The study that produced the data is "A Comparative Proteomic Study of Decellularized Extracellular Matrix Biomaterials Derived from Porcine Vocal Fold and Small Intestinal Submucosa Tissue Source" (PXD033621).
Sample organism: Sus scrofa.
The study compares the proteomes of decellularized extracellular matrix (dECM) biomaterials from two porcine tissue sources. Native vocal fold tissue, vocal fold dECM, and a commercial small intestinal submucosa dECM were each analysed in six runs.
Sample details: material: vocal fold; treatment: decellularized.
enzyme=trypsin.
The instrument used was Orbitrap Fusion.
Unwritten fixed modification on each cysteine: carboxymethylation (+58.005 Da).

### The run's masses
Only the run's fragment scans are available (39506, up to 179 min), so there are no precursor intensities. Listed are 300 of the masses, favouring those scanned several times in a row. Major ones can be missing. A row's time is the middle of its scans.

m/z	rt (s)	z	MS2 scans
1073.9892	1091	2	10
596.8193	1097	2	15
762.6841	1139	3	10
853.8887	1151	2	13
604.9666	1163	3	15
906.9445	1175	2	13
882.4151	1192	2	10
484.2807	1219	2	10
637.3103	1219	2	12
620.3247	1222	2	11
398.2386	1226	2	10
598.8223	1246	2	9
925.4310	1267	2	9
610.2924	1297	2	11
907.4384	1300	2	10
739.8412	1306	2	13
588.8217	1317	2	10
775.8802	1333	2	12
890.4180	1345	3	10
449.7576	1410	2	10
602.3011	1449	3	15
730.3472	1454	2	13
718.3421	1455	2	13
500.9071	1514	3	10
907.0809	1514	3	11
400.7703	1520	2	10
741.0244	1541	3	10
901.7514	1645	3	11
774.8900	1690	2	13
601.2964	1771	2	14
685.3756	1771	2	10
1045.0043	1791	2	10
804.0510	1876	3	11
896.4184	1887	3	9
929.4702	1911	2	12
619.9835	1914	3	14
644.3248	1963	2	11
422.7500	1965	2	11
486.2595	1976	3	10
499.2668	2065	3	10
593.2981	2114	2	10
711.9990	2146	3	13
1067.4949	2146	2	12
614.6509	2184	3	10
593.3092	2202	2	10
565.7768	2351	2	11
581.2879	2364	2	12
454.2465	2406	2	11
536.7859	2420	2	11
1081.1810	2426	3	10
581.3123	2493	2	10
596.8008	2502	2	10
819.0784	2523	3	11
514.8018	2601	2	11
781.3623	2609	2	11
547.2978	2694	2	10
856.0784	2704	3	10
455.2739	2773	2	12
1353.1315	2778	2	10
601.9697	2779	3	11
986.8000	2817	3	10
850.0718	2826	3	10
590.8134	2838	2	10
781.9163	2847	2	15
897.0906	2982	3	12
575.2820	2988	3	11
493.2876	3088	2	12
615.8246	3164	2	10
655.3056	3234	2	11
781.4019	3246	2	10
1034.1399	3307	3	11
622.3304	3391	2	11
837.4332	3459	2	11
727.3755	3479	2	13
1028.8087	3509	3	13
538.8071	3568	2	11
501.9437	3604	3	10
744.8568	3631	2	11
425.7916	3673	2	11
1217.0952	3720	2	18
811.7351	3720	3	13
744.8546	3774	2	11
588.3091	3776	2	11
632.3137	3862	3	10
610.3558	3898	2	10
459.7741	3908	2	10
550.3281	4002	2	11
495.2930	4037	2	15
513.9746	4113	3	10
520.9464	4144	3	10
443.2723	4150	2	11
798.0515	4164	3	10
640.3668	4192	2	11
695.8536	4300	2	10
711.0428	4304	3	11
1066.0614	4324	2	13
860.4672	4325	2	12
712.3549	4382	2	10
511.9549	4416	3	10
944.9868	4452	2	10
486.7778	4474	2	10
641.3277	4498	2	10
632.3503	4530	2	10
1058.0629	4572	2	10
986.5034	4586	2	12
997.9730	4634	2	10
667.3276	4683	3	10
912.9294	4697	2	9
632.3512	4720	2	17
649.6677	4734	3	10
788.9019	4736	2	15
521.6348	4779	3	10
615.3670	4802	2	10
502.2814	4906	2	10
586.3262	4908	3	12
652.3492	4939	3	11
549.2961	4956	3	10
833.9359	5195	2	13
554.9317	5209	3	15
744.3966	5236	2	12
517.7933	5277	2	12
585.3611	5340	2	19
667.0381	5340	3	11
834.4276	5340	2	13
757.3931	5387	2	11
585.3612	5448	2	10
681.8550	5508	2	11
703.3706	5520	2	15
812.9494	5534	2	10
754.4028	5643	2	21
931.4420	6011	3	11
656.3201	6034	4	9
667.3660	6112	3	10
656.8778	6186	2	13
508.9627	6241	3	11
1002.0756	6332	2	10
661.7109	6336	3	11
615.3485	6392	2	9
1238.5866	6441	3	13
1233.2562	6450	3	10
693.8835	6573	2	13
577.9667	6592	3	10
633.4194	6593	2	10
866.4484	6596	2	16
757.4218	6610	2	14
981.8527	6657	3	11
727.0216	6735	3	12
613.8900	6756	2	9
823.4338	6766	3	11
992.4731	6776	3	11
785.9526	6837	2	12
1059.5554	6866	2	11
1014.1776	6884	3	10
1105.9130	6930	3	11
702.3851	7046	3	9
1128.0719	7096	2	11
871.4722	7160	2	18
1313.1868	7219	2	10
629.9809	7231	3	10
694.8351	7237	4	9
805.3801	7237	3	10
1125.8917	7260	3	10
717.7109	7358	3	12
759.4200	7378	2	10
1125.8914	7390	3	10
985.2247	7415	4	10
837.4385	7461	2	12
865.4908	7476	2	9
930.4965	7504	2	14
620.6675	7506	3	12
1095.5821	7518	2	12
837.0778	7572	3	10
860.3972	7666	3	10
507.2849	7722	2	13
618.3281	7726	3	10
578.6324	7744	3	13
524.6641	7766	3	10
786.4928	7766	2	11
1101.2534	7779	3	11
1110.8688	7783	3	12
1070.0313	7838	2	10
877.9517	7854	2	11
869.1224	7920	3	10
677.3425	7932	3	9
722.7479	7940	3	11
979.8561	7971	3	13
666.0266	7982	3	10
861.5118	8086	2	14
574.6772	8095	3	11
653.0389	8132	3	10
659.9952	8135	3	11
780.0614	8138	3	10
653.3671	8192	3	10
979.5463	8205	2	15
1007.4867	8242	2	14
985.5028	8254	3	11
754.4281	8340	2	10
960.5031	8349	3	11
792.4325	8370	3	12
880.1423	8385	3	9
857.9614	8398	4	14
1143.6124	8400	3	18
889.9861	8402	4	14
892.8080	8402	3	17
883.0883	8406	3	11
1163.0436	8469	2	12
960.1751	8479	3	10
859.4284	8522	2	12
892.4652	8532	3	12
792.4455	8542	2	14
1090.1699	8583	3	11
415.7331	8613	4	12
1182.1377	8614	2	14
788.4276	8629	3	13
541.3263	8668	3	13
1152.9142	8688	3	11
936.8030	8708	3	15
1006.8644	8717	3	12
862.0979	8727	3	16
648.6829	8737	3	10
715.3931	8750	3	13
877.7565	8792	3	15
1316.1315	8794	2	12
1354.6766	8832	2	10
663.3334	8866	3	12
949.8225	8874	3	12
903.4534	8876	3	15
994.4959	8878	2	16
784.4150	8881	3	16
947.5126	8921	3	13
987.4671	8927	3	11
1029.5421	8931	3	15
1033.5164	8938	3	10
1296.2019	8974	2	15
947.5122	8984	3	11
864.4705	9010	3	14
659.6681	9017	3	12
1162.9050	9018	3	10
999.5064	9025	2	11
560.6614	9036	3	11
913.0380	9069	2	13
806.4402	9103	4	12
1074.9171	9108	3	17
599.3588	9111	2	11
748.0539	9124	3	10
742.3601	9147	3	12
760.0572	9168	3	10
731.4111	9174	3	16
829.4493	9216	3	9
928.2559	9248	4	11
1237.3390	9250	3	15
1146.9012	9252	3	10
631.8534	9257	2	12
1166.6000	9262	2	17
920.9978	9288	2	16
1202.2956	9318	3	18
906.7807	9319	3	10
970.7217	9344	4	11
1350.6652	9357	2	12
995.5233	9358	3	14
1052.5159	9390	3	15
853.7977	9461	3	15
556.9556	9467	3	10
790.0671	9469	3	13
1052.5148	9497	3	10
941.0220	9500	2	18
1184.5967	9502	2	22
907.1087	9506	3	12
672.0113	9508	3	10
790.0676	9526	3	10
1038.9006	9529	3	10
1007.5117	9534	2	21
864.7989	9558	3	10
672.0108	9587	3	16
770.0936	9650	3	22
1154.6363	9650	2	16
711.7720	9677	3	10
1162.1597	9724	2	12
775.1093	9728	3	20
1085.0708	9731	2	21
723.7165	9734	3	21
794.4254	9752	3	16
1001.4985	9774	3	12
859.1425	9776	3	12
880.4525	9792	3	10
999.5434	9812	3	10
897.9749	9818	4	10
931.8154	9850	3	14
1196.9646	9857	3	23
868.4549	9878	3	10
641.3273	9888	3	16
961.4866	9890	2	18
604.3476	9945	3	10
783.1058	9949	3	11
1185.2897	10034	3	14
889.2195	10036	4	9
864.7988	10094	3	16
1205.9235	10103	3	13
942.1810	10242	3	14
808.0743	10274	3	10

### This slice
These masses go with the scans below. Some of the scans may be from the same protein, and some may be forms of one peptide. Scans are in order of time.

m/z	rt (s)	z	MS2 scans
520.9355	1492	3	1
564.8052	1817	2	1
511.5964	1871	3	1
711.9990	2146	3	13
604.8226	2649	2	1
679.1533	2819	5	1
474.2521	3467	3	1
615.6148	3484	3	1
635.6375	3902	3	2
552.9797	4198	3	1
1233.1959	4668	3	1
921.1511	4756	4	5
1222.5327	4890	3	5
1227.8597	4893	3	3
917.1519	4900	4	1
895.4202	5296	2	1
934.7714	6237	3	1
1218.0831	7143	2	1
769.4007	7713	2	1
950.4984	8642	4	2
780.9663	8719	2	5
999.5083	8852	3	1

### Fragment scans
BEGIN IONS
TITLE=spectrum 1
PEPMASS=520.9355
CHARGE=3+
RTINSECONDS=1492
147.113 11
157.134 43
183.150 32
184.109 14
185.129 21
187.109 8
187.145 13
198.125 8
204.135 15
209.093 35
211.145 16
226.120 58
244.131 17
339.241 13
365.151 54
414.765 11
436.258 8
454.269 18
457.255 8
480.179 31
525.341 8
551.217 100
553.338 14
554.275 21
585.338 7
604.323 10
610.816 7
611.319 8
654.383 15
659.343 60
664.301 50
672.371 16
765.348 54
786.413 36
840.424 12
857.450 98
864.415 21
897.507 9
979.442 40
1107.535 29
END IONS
Proposed peptides: {"DKPLKDVTIADCGK": "confident"}
From: Peptidyl-prolyl cis-trans isomerase (PPIB, A0A286ZW70)
Labelled peaks:
147.11,y1
157.13,IA-28 internal
183.15,PL-28 internal
185.13,IA internal
187.11,y2-17
204.14,y2
211.15,PL internal
226.12,b2-18
244.13,b2
339.24,KPL internal
365.15,y3
436.26,b4-18
454.27,b4
480.18,y4
551.22,y5
553.34,PLKDV internal
554.28,y10^2
610.82,y11^2
611.32,y11^2 isotope
654.38,PLKDVT internal
659.34,y12^2
664.30,y6
765.35,y7
864.42,y8
897.51,b8
979.44,y9
1107.54,y10

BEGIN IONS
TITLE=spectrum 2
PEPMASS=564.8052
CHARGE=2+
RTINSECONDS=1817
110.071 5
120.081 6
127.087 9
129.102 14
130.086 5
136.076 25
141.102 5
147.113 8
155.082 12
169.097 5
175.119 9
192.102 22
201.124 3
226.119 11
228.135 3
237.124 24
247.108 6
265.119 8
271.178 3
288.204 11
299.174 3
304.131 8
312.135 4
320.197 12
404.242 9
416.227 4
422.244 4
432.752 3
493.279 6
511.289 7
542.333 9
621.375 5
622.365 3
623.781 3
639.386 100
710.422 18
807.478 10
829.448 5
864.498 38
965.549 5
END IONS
Proposed peptides: {"YTGPAPPNLAK": "confident"}
From: glucuronosyltransferase (UGT1A6, A0A8D2A0Q9)
Labelled peaks:
127.09,GP-28 internal
129.10,y1-18
130.09,y1-17
136.08,immonium Y
141.10,PA-28 internal
147.11,y1
155.08,GP internal
169.10,PA internal
201.12,y2-17
226.12,GPA internal
228.14,NL internal
237.12,a2
247.11,b2-18
265.12,b2
299.17,NLA internal
304.13,b3-18
320.20,y6^2
404.24,y8^2
422.24,PPNL internal
432.75,y9^2
493.28,PPNLA internal
542.33,y5
622.37,y6-17
639.39,y6
710.42,y7
807.48,y8
864.50,y9
965.55,y10

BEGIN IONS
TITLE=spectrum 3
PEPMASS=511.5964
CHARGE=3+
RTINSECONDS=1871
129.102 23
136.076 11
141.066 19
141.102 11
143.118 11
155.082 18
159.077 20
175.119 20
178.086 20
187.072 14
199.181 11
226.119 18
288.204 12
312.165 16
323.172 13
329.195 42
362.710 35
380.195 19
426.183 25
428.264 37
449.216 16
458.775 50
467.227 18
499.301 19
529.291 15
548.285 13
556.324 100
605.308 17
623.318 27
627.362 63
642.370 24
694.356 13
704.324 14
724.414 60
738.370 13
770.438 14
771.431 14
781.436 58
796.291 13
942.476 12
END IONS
Proposed peptides: {"GEPGPAGSVGPAGAVGPR": "confident"}
From: Collagen type I alpha 2 chain (COL1A2, A0A8W4FM91)
Labelled peaks:
155.08,PG internal
159.08,a2
175.12,y1
187.07,b2
226.12,GPA internal
312.17,y3-17
323.17,PGPA internal
329.20,y3
362.71,y8^2
380.20,PGPAG internal
428.26,y4
467.23,PGPAGS internal
499.30,y5
556.32,y6
627.36,y7
724.41,y8
781.44,y9

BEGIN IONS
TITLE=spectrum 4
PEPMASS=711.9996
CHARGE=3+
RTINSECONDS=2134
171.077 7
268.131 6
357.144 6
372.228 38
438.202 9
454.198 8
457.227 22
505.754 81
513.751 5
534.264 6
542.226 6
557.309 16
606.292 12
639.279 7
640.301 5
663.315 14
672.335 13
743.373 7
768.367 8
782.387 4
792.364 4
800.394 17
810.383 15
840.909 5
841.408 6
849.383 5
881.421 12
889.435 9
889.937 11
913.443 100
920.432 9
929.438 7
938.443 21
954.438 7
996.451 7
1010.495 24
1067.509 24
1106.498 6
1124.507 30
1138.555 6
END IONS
Proposed peptides: no confident match

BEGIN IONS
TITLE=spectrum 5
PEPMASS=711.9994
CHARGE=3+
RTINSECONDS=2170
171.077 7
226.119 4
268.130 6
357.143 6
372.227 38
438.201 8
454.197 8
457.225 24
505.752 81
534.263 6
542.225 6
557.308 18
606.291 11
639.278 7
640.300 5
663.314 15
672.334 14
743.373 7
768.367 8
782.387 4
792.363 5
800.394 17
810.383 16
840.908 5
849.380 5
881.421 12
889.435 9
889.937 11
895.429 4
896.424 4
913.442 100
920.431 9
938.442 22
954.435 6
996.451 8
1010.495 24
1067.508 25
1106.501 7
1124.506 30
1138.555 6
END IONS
Proposed peptides: none found

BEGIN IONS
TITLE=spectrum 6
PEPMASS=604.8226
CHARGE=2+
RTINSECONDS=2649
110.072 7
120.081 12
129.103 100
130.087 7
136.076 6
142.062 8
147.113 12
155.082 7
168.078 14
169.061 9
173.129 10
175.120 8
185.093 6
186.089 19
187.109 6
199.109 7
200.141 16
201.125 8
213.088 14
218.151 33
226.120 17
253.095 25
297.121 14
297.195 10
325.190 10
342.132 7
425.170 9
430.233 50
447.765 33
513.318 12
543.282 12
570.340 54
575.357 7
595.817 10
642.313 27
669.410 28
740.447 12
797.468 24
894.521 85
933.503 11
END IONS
Proposed peptides: {"(+27.99)-TGQPGAVGPAGIR": "possible", "T(+27.99)GQPGAVGPAGIR": "unlikely"}
The site of the modification is ambiguous.
From: Collagen type I alpha 2 chain (COL1A2, A0A8W4FM91)
Labelled peaks for the first candidate:
169.06,b2-18
175.12,y1
226.12,PGA internal
297.12,b3-18
325.19,PGAV internal
447.77,y10^2
513.32,y5
570.34,y6
595.82,prec-18^2
669.41,y7
740.45,y8
797.47,y9
894.52,y10

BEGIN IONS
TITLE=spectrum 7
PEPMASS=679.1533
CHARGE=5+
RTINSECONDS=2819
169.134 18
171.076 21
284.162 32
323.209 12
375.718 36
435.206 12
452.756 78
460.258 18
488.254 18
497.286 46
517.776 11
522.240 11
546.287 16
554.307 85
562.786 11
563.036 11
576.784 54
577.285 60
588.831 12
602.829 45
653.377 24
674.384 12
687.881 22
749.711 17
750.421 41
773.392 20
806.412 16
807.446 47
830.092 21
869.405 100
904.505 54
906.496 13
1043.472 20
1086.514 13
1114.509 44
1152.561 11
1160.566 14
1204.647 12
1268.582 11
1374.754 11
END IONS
Proposed peptides: unidentified

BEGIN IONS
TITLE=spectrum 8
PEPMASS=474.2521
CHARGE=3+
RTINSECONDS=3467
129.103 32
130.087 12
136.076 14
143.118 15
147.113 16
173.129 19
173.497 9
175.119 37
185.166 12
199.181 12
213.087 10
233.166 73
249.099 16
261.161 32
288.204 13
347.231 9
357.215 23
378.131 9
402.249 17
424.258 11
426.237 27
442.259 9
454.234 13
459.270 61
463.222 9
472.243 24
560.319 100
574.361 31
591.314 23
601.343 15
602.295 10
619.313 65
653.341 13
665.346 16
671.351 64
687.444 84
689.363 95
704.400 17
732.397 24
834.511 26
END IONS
Proposed peptides: {"KLDDFIETGNIR": "confident"}
From: Scavenger receptor class B member 2 (SCARB2, A0A8D0VGB3)
Labelled peaks:
175.12,y1
233.17,FI-28 internal
261.16,FI internal
288.20,y2
357.22,b3
378.13,DDF internal
402.25,y3
454.23,b4-18
459.27,y4
472.24,b4
560.32,y5
591.31,a5
619.31,b5
671.35,y6-18
689.36,y6
704.40,a6
732.40,b6

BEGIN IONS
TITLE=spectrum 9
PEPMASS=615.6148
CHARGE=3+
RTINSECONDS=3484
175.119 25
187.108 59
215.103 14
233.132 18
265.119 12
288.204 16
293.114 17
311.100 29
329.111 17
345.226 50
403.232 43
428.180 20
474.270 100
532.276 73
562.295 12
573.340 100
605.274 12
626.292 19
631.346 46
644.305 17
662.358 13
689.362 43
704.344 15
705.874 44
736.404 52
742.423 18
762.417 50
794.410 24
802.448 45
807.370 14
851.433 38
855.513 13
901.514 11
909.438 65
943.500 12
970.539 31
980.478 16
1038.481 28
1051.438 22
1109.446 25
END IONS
Proposed peptides: not identified

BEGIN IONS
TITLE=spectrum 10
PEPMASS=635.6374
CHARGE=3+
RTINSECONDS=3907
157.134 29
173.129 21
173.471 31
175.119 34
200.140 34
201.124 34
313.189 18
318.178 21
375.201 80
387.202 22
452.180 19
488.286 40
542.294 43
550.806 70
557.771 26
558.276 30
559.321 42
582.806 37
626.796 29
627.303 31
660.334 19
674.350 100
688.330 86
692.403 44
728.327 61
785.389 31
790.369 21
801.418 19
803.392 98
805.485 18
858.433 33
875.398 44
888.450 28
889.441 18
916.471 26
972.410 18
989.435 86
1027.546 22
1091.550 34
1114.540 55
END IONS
Proposed peptides: {"KPNTDDGFNLEDALGGGGK": "confident"}
From: CD99 antigen (A0A8D1T6T9)
Labelled peaks:
318.18,y4
375.20,y5
488.29,y6
542.29,y7-17
559.32,y7
674.35,y8
728.33,b7
785.39,y9-18
803.39,y9
875.40,b8
916.47,y10
972.41,b9-17
989.44,b9

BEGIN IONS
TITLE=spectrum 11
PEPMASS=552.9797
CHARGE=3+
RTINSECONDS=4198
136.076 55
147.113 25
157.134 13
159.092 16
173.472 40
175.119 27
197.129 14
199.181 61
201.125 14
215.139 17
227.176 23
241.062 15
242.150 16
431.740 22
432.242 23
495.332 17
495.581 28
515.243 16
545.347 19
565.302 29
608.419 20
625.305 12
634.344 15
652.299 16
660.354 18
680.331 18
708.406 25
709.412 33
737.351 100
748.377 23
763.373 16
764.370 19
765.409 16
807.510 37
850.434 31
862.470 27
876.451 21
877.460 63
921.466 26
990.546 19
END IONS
Proposed peptides: {"LGKPVLQALGDGDFVK": "confident"}
From: Phosphoenolpyruvate carboxykinase [GTP], mitochondrial (PCK2, A0A8D0XWI0)
Labelled peaks:
147.11,y1
197.13,y3^2
242.15,ALG internal
495.33,b5
565.30,y5
608.42,b6
680.33,y6
737.35,y7
807.51,b8
850.43,y8
921.47,y9

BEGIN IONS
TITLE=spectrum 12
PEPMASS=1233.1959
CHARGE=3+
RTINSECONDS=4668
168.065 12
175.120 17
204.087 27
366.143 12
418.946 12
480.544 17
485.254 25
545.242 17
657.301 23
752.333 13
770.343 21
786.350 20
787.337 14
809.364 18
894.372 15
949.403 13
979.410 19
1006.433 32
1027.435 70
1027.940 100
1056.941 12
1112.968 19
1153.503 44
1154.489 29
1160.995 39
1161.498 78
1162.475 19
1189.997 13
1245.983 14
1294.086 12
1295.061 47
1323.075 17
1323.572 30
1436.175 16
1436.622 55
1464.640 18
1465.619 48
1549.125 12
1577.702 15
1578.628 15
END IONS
Proposed peptides: {"GSQGSQGPAGP(+15.99)P(+15.99)GPP(+15.99)GP(+15.99)PGP(+15.99)PGPSGGGYDFGYEGDFYR": "unlikely", "GSQGSQGPAGP(+15.99)P(+15.99)GP(+15.99)PGPP(+15.99)GP(+15.99)PGPSGGGYDFGYEGDFYR": "unlikely", "GSQGSQGPAGP(+15.99)P(+15.99)GP(+15.99)PGP(+15.99)PGPP(+15.99)GPSGGGYDFGYEGDFYR": "unlikely"}
The site of the modification is ambiguous.
From: Collagen type I alpha 2 chain (COL1A2, A0A8W4FM91), if the peptide is right
Labelled peaks for the first candidate:
175.12,y1
485.25,y3
545.24,b6
657.30,y5
752.33,b9-18
770.34,b9
786.35,y6
809.36,b10-18
949.40,y7
1006.43,y8
1027.44,y19^2
1027.94,y19^2 isotope
1153.50,y9
1161.00,y22^2
1161.50,y22^2 isotope
1323.08,y26^2
1323.57,y26^2 isotope
1464.64,y29^2

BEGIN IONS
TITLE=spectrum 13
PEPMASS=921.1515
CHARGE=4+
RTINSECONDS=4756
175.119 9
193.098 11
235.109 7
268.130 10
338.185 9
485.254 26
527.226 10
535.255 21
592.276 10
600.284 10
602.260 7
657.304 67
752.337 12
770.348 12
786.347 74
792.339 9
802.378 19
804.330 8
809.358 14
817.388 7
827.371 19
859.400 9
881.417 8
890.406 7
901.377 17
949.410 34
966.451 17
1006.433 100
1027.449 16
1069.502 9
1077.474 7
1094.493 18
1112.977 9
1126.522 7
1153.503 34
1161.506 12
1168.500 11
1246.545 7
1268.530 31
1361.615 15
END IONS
Proposed peptides: {"GSQGSQGPAGPP(+15.99)GPP(+15.99)GPP(+15.99)GPP(+15.99)GPSGGGYDFGYEGDFYR": "unlikely"}
From: Collagen type I alpha 2 chain (COL1A2, A0A8W4FM91), if the peptide is right
Labelled peaks:
175.12,y1
268.13,GPP(+15.99) internal
338.19,y2
485.25,y3
527.23,b6-18
535.26,PP(+15.99)GPP(+15.99)G internal
600.28,y4
602.26,b7
657.30,y5
752.34,b9-18
770.35,b9
786.35,y6
809.36,b10-18
827.37,b10
949.41,y7
1006.43,y8
1077.47,b13-17
1094.49,b13
1153.50,y9
1268.53,y10
1361.62,b16

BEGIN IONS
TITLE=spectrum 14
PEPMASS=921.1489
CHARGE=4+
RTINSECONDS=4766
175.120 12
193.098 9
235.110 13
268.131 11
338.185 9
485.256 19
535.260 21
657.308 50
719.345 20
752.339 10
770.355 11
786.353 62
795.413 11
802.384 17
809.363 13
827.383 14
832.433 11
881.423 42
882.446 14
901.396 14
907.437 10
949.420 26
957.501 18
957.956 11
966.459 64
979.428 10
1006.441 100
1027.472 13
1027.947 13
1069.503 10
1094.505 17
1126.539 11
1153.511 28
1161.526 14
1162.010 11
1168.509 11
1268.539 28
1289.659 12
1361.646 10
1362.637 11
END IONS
Proposed peptides: {"GSQGSQGPAGPP(+15.99)GP(+15.99)PGPP(+15.99)GP(+15.99)PGPSGGGYDFGYEGDFYR": "unlikely"}
From: Collagen type I alpha 2 chain (COL1A2, A0A8W4FM91), if the peptide is right
Labelled peaks:
175.12,y1
268.13,GPP(+15.99) internal
338.19,y2
485.26,y3
535.26,PP(+15.99)GP(+15.99)PG internal
657.31,y5
752.34,b9-18
770.36,b9
786.35,y6
809.36,b10-18
827.38,b10
949.42,y7
1006.44,y8
1094.51,b13
1153.51,y9
1268.54,y10

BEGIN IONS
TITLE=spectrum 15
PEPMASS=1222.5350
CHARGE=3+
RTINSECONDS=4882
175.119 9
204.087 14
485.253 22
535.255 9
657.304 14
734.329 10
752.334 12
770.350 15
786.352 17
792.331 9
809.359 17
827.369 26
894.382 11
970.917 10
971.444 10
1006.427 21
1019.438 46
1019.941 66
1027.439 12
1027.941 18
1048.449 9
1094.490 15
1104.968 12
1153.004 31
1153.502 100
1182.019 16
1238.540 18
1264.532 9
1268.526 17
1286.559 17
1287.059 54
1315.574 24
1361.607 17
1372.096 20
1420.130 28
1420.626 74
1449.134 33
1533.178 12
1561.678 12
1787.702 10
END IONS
Proposed peptides: {"GSQGSQGPAGPP(+15.99)GPP(+15.99)GPP(+15.99)GPPGPSGGGYDFGYEGDFYR": "unlikely"}
From: Collagen type I alpha 2 chain (COL1A2, A0A8W4FM91), if the peptide is right
Labelled peaks:
175.12,y1
485.25,y3
535.26,PP(+15.99)GPP(+15.99)G internal
657.30,y5
752.33,b9-18
770.35,b9
786.35,y6
809.36,b10-18
827.37,b10
970.92,y18^2
1006.43,y8
1019.44,y19^2
1019.94,y19^2 isotope
1094.49,b13
1153.00,y22^2
1153.50,y9
1268.53,y10
1286.56,y25^2
1361.61,b16
1420.13,y28^2
1420.63,y28^2 isotope

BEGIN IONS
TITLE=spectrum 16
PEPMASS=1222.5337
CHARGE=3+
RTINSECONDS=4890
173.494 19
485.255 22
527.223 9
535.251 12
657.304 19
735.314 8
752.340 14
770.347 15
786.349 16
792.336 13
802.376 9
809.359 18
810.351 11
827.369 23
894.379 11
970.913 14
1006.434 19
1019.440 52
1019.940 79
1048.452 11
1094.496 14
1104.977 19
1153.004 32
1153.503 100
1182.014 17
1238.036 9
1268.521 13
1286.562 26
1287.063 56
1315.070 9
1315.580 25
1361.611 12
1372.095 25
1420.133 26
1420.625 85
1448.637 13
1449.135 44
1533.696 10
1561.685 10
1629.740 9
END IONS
Proposed peptides: {"GSQGSQGPAGPP(+15.99)GPP(+15.99)GPP(+15.99)GPPGPSGGGYDFGYEGDFYR": "unlikely"}
From: Collagen type I alpha 2 chain (COL1A2, A0A8W4FM91), if the peptide is right
Labelled peaks:
485.26,y3
527.22,b6-18
535.25,PP(+15.99)GPP(+15.99)G internal
657.30,y5
752.34,b9-18
770.35,b9
786.35,y6
809.36,b10-18
810.35,b10-17
827.37,b10
970.91,y18^2
1006.43,y8
1019.44,y19^2
1019.94,y19^2 isotope
1094.50,b13
1153.00,y22^2
1153.50,y9
1238.04,y24^2
1268.52,y10
1286.56,y25^2
1287.06,y25^2 isotope
1315.07,y26^2
1315.58,y26^2 isotope
1361.61,b16
1420.13,y28^2
1420.63,y28^2 isotope
1448.64,y29^2

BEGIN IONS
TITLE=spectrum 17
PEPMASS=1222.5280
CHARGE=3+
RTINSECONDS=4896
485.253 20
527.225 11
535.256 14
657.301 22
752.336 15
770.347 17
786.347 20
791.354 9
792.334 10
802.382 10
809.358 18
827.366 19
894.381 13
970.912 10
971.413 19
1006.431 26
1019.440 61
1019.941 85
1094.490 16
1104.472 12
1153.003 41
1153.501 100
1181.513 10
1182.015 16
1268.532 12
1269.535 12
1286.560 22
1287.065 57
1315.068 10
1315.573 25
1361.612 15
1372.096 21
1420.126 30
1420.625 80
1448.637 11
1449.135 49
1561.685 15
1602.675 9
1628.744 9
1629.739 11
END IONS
Proposed peptides: {"GSQGSQGPAGPP(+15.99)GPP(+15.99)GPP(+15.99)GPPGPSGGGYDFGYEGDFYR": "unlikely"}
From: Collagen type I alpha 2 chain (COL1A2, A0A8W4FM91), if the peptide is right
Labelled peaks:
485.25,y3
527.23,b6-18
535.26,PP(+15.99)GPP(+15.99)G internal
657.30,y5
752.34,b9-18
770.35,b9
786.35,y6
809.36,b10-18
827.37,b10
970.91,y18^2
971.41,y18^2 isotope
1006.43,y8
1019.44,y19^2
1019.94,y19^2 isotope
1094.49,b13
1104.47,y21^2
1153.00,y22^2
1153.50,y9
1181.51,y23^2
1182.02,y23^2 isotope
1268.53,y10
1269.54,y10 isotope
1286.56,y25^2
1287.07,y25^2 isotope
1315.07,y26^2
1315.57,y26^2 isotope
1361.61,b16
1420.13,y28^2
1420.63,y28^2 isotope
1448.64,y29^2
1628.74,b19
1629.74,b19 isotope

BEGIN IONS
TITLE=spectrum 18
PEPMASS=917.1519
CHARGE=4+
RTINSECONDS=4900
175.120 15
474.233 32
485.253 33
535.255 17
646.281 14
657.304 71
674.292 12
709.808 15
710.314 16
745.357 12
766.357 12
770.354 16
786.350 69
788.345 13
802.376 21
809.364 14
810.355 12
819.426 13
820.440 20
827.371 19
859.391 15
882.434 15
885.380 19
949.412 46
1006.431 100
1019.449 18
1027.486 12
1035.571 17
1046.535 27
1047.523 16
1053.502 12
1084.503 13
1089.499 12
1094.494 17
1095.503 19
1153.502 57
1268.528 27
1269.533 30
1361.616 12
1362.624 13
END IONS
Proposed peptides: {"GSQGSQGPAGPP(+15.99)GPP(+15.99)GPP(+15.99)GPPGPSGGGYDFGYEGDFYR": "unlikely", "GSQGSQGPAGPP(+15.99)GPP(+15.99)GPPGPP(+15.99)GPSGGGYDFGYEGDFYR": "unlikely"}
The site of the modification is ambiguous.
From: Collagen type I alpha 2 chain (COL1A2, A0A8W4FM91), if the peptide is right
Labelled peaks for the first candidate:
175.12,y1
485.25,y3
535.26,PP(+15.99)GPP(+15.99)G internal
657.30,y5
770.35,b9
786.35,y6
809.36,b10-18
810.36,b10-17
827.37,b10
949.41,y7
1006.43,y8
1019.45,y19^2
1094.49,b13
1095.50,b13 isotope
1153.50,y9
1268.53,y10
1269.53,y10 isotope
1361.62,b16
1362.62,b16 isotope

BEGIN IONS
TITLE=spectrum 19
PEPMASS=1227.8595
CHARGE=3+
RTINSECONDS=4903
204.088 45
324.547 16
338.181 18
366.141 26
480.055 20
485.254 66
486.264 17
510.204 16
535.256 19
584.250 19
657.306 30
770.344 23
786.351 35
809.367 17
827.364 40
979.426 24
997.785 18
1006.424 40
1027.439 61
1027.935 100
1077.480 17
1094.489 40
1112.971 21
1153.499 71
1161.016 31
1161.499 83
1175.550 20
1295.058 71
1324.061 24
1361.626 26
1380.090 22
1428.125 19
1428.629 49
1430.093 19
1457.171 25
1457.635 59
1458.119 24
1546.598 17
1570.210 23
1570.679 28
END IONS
Proposed peptides: {"GSQGSQGPAGP(+15.99)PGPP(+15.99)GP(+15.99)PGP(+15.99)PGPSGGGYDFGYEGDFYR": "unlikely", "GSQGSQGPAGPP(+15.99)GP(+15.99)PGP(+15.99)PGP(+15.99)PGPSGGGYDFGYEGDFYR": "unlikely", "GSQGSQGPAGP(+15.99)PGP(+15.99)PGP(+15.99)PGPP(+15.99)GPSGGGYDFGYEGDFYR": "unlikely", "GSQGSQGPAGP(+15.99)PGP(+15.99)PGPP(+15.99)GP(+15.99)PGPSGGGYDFGYEGDFYR": "unlikely"}
The site of the modification is ambiguous.
From: Collagen type I alpha 2 chain (COL1A2, A0A8W4FM91), if the peptide is right
Labelled peaks for the first candidate:
338.18,y2
485.25,y3
535.26,P(+15.99)PGPP(+15.99)G internal
584.25,b7-18
657.31,y5
770.34,b9
786.35,y6
809.37,b10-18
827.36,b10
1006.42,y8
1027.44,y19^2
1027.94,y19^2 isotope
1077.48,b13-17
1094.49,b13
1153.50,y9
1361.63,b16
1428.13,y28^2
1428.63,y28^2 isotope
1457.64,b17-17

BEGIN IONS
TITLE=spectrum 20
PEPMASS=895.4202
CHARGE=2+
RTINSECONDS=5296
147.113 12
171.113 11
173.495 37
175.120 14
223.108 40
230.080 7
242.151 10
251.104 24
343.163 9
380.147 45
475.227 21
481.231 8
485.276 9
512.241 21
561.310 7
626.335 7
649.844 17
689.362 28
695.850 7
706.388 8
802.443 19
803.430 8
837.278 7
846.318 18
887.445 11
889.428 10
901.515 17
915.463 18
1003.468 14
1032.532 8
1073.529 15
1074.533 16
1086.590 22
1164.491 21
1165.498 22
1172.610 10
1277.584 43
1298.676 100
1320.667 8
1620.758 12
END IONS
Proposed peptides: {"AVGDGILCNTYIDSYK": "confident"}
From: Programmed cell death protein 4 (PDCD4, A0A8D1AM09)
Labelled peaks:
147.11,y1
171.11,b2
230.08,GDG internal
343.16,b4
512.24,y4
889.43,y7
1003.47,y8
1164.49,y9
1165.50,b11
1277.58,y10

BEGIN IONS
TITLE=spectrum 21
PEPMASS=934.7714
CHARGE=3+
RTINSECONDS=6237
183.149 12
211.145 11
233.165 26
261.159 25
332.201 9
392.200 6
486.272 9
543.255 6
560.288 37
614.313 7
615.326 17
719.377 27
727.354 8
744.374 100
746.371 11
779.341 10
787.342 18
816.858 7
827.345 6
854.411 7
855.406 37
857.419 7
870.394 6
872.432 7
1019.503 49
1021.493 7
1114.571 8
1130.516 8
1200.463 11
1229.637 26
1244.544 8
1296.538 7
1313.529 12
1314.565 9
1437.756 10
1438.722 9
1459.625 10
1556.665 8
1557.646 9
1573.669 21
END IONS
Proposed peptides: {"FIIDGWHEMDSQNPLFQPSPAMNK": "probable"}
From: Hydroxyacyl-coenzyme A dehydrogenase, mitochondrial (HADH, P00348)
Labelled peaks:
183.15,PL-28 internal
211.15,PL internal
233.17,a2
261.16,b2
392.20,y3
486.27,PLFQ internal
543.26,y5-17
560.29,y5
615.33,y11^2
727.35,y7-17
744.37,y7
787.34,b13^2
827.35,b14-17^2
854.41,y8-18
855.41,y8-17
872.43,y8
1019.50,y9
1114.57,y10-18
1229.64,y11
1244.54,b10
1459.63,b12
1556.67,b13-17
1573.67,b13

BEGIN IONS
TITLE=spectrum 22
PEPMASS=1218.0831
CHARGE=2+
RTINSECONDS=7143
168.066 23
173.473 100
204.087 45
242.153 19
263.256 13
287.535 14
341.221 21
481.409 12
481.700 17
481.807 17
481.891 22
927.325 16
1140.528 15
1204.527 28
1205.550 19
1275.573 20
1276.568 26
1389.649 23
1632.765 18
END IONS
Proposed peptides: {"GALVLGYEGWLAGYQM(+15.99)N(+0.98)FETAK": "possible", "GALVLGYEGWLAGYQ(+0.98)M(+15.99)NFETAK": "unlikely"}
The site of the modification is ambiguous.
From: Non-selective voltage-gated ion channel VDAC1 (VDAC1, Q9MZ16), if the peptide is right
Labelled peaks for the first candidate:
242.15,b3
341.22,b4
1276.57,y11
1389.65,y12
1632.77,y14

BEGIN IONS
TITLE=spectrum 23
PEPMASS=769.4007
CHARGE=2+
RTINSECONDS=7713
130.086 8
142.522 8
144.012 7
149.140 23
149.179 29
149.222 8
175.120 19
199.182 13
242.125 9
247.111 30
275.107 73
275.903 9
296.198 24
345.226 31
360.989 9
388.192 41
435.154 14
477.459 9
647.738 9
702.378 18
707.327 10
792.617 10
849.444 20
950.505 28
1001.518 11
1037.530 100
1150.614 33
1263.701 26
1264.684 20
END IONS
Proposed peptides: {"LCLISTFLEDGIR": "confident"}
From: Surfeit locus protein 4 (SURF4, A0A8D1MB98)
Labelled peaks:
175.12,y1
247.11,a2
275.11,b2
345.23,y3
388.19,b3
702.38,y6
849.44,y7
950.51,y8
1037.53,y9
1150.61,y10
1263.70,y11

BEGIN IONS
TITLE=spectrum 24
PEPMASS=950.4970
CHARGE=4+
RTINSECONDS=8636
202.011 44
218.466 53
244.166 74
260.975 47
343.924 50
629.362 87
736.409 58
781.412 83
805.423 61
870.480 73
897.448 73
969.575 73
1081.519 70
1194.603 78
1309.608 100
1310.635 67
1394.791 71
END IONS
Proposed peptides: {"KPSPEELDQGIDPESPLFQAILDNPVVQLGLTNPK": "possible"}
From: Calmodulin regulated spectrin associated protein 1 (CAMSAP1, A0A8D1K8H0), if the peptide is right
Labelled peaks:
244.17,y2
629.36,y6
781.41,b7
969.58,y9
1081.52,b10
1194.60,b11

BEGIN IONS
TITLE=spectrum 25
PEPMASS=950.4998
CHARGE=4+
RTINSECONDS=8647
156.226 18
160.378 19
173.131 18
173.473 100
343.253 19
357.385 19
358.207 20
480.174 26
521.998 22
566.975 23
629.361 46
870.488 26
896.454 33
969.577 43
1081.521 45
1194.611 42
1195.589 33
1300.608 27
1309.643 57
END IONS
Proposed peptides: {"KPSPEELDQGIDPESPLFQAILDNPVVQLGLTNPK": "possible"}
From: Calmodulin regulated spectrin associated protein 1 (CAMSAP1, A0A8D1K8H0), if the peptide is right
Labelled peaks:
358.21,y3
629.36,y6
870.49,y8
896.45,b8
969.58,y9
1081.52,b10
1194.61,b11
1309.64,b12

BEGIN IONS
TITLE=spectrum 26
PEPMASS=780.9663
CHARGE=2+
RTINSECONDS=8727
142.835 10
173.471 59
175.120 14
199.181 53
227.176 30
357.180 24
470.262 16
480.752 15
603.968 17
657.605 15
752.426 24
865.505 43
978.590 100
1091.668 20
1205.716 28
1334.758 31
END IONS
Proposed peptides: {"ILENILLDLLYTK": "confident"}
From: glucuronosyltransferase (UGT1A6, A0A8D2A0Q9)
Labelled peaks:
199.18,a2
227.18,b2
357.18,LEN internal
470.26,b4
752.43,y6
865.51,y7
978.59,y8
1091.67,y9
1205.72,y10
1334.76,y11

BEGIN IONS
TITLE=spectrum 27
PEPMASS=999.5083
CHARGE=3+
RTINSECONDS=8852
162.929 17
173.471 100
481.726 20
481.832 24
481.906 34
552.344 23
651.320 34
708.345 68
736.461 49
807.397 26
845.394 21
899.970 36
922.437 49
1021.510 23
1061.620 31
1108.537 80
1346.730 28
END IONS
Proposed peptides: {"LPILDIAPLDIGDADQEVSVDVGPVCFK": "probable"}
From: Collagen type I alpha 2 chain (COL1A2, A0A8W4FM91)
Labelled peaks:
552.34,b5
651.32,y5
708.35,y6
736.46,b7
807.40,y7
922.44,y8
1021.51,y9
1061.62,b10
1108.54,y10
1346.73,b13

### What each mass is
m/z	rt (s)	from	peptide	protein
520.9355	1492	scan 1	DKPLKDVTIADCGK	PPIB
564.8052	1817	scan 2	YTGPAPPNLAK	UGT1A6
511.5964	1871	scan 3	GEPGPAGSVGPAGAVGPR	COL1A2
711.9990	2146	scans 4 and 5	unassigned	-
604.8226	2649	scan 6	(+27.99)-TGQPGAVGPAGIR (site uncertain)	COL1A2
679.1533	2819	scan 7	unassigned	-
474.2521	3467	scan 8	KLDDFIETGNIR	SCARB2
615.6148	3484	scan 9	unassigned	-
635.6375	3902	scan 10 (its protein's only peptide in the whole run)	KPNTDDGFNLEDALGGGGK	CD99 antigen (A0A8D1T6T9) (rests on one peptide)
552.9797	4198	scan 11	LGKPVLQALGDGDFVK	PCK2
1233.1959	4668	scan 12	GSQGSQGPAGP(+15.99)P(+15.99)GPP(+15.99)GP(+15.99)PGP(+15.99)PGPSGGGYDFGYEGDFYR (only a guess)	COL1A2, if the peptide is right
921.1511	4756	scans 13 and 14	GSQGSQGPAGPP(+15.99)GPP(+15.99)GPP(+15.99)GPP(+15.99)GPSGGGYDFGYEGDFYR (only a guess)	COL1A2, if the peptide is right
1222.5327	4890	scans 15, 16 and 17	GSQGSQGPAGPP(+15.99)GPP(+15.99)GPP(+15.99)GPPGPSGGGYDFGYEGDFYR (only a guess)	COL1A2, if the peptide is right
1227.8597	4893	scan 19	GSQGSQGPAGP(+15.99)PGPP(+15.99)GP(+15.99)PGP(+15.99)PGPSGGGYDFGYEGDFYR (only a guess)	COL1A2, if the peptide is right
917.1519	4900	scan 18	GSQGSQGPAGPP(+15.99)GPP(+15.99)GPP(+15.99)GPPGPSGGGYDFGYEGDFYR (only a guess)	COL1A2, if the peptide is right
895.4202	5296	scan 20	AVGDGILCNTYIDSYK	PDCD4
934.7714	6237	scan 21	FIIDGWHEMDSQNPLFQPSPAMNK	HADH
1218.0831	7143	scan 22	GALVLGYEGWLAGYQM(+15.99)N(+0.98)FETAK (only a guess)	VDAC1, if the peptide is right
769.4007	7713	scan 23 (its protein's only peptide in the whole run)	LCLISTFLEDGIR	SURF4 (rests on one peptide)
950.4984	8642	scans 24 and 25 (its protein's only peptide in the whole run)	KPSPEELDQGIDPESPLFQAILDNPVVQLGLTNPK (uncertain)	CAMSAP1, if the peptide is right (rests on one peptide)
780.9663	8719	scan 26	ILENILLDLLYTK	UGT1A6
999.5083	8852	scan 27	LPILDIAPLDIGDADQEVSVDVGPVCFK	COL1A2

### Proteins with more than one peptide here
- Scans 2 and 26: 2 peptides of glucuronosyltransferase (UGT1A6, A0A8D2A0Q9). These scans cover residues 216-228 and 619-629 of its 815 residues.
- Scans 3, 6 and 27: 3 peptides of Collagen type I alpha 2 chain (COL1A2, A0A8W4FM91). These scans cover residues 981-998, 1070-1082 and 1340-1367 of its 1367 residues. Scans 12, 13, 14, 15, 16, 17, 18 and 19 may belong here too.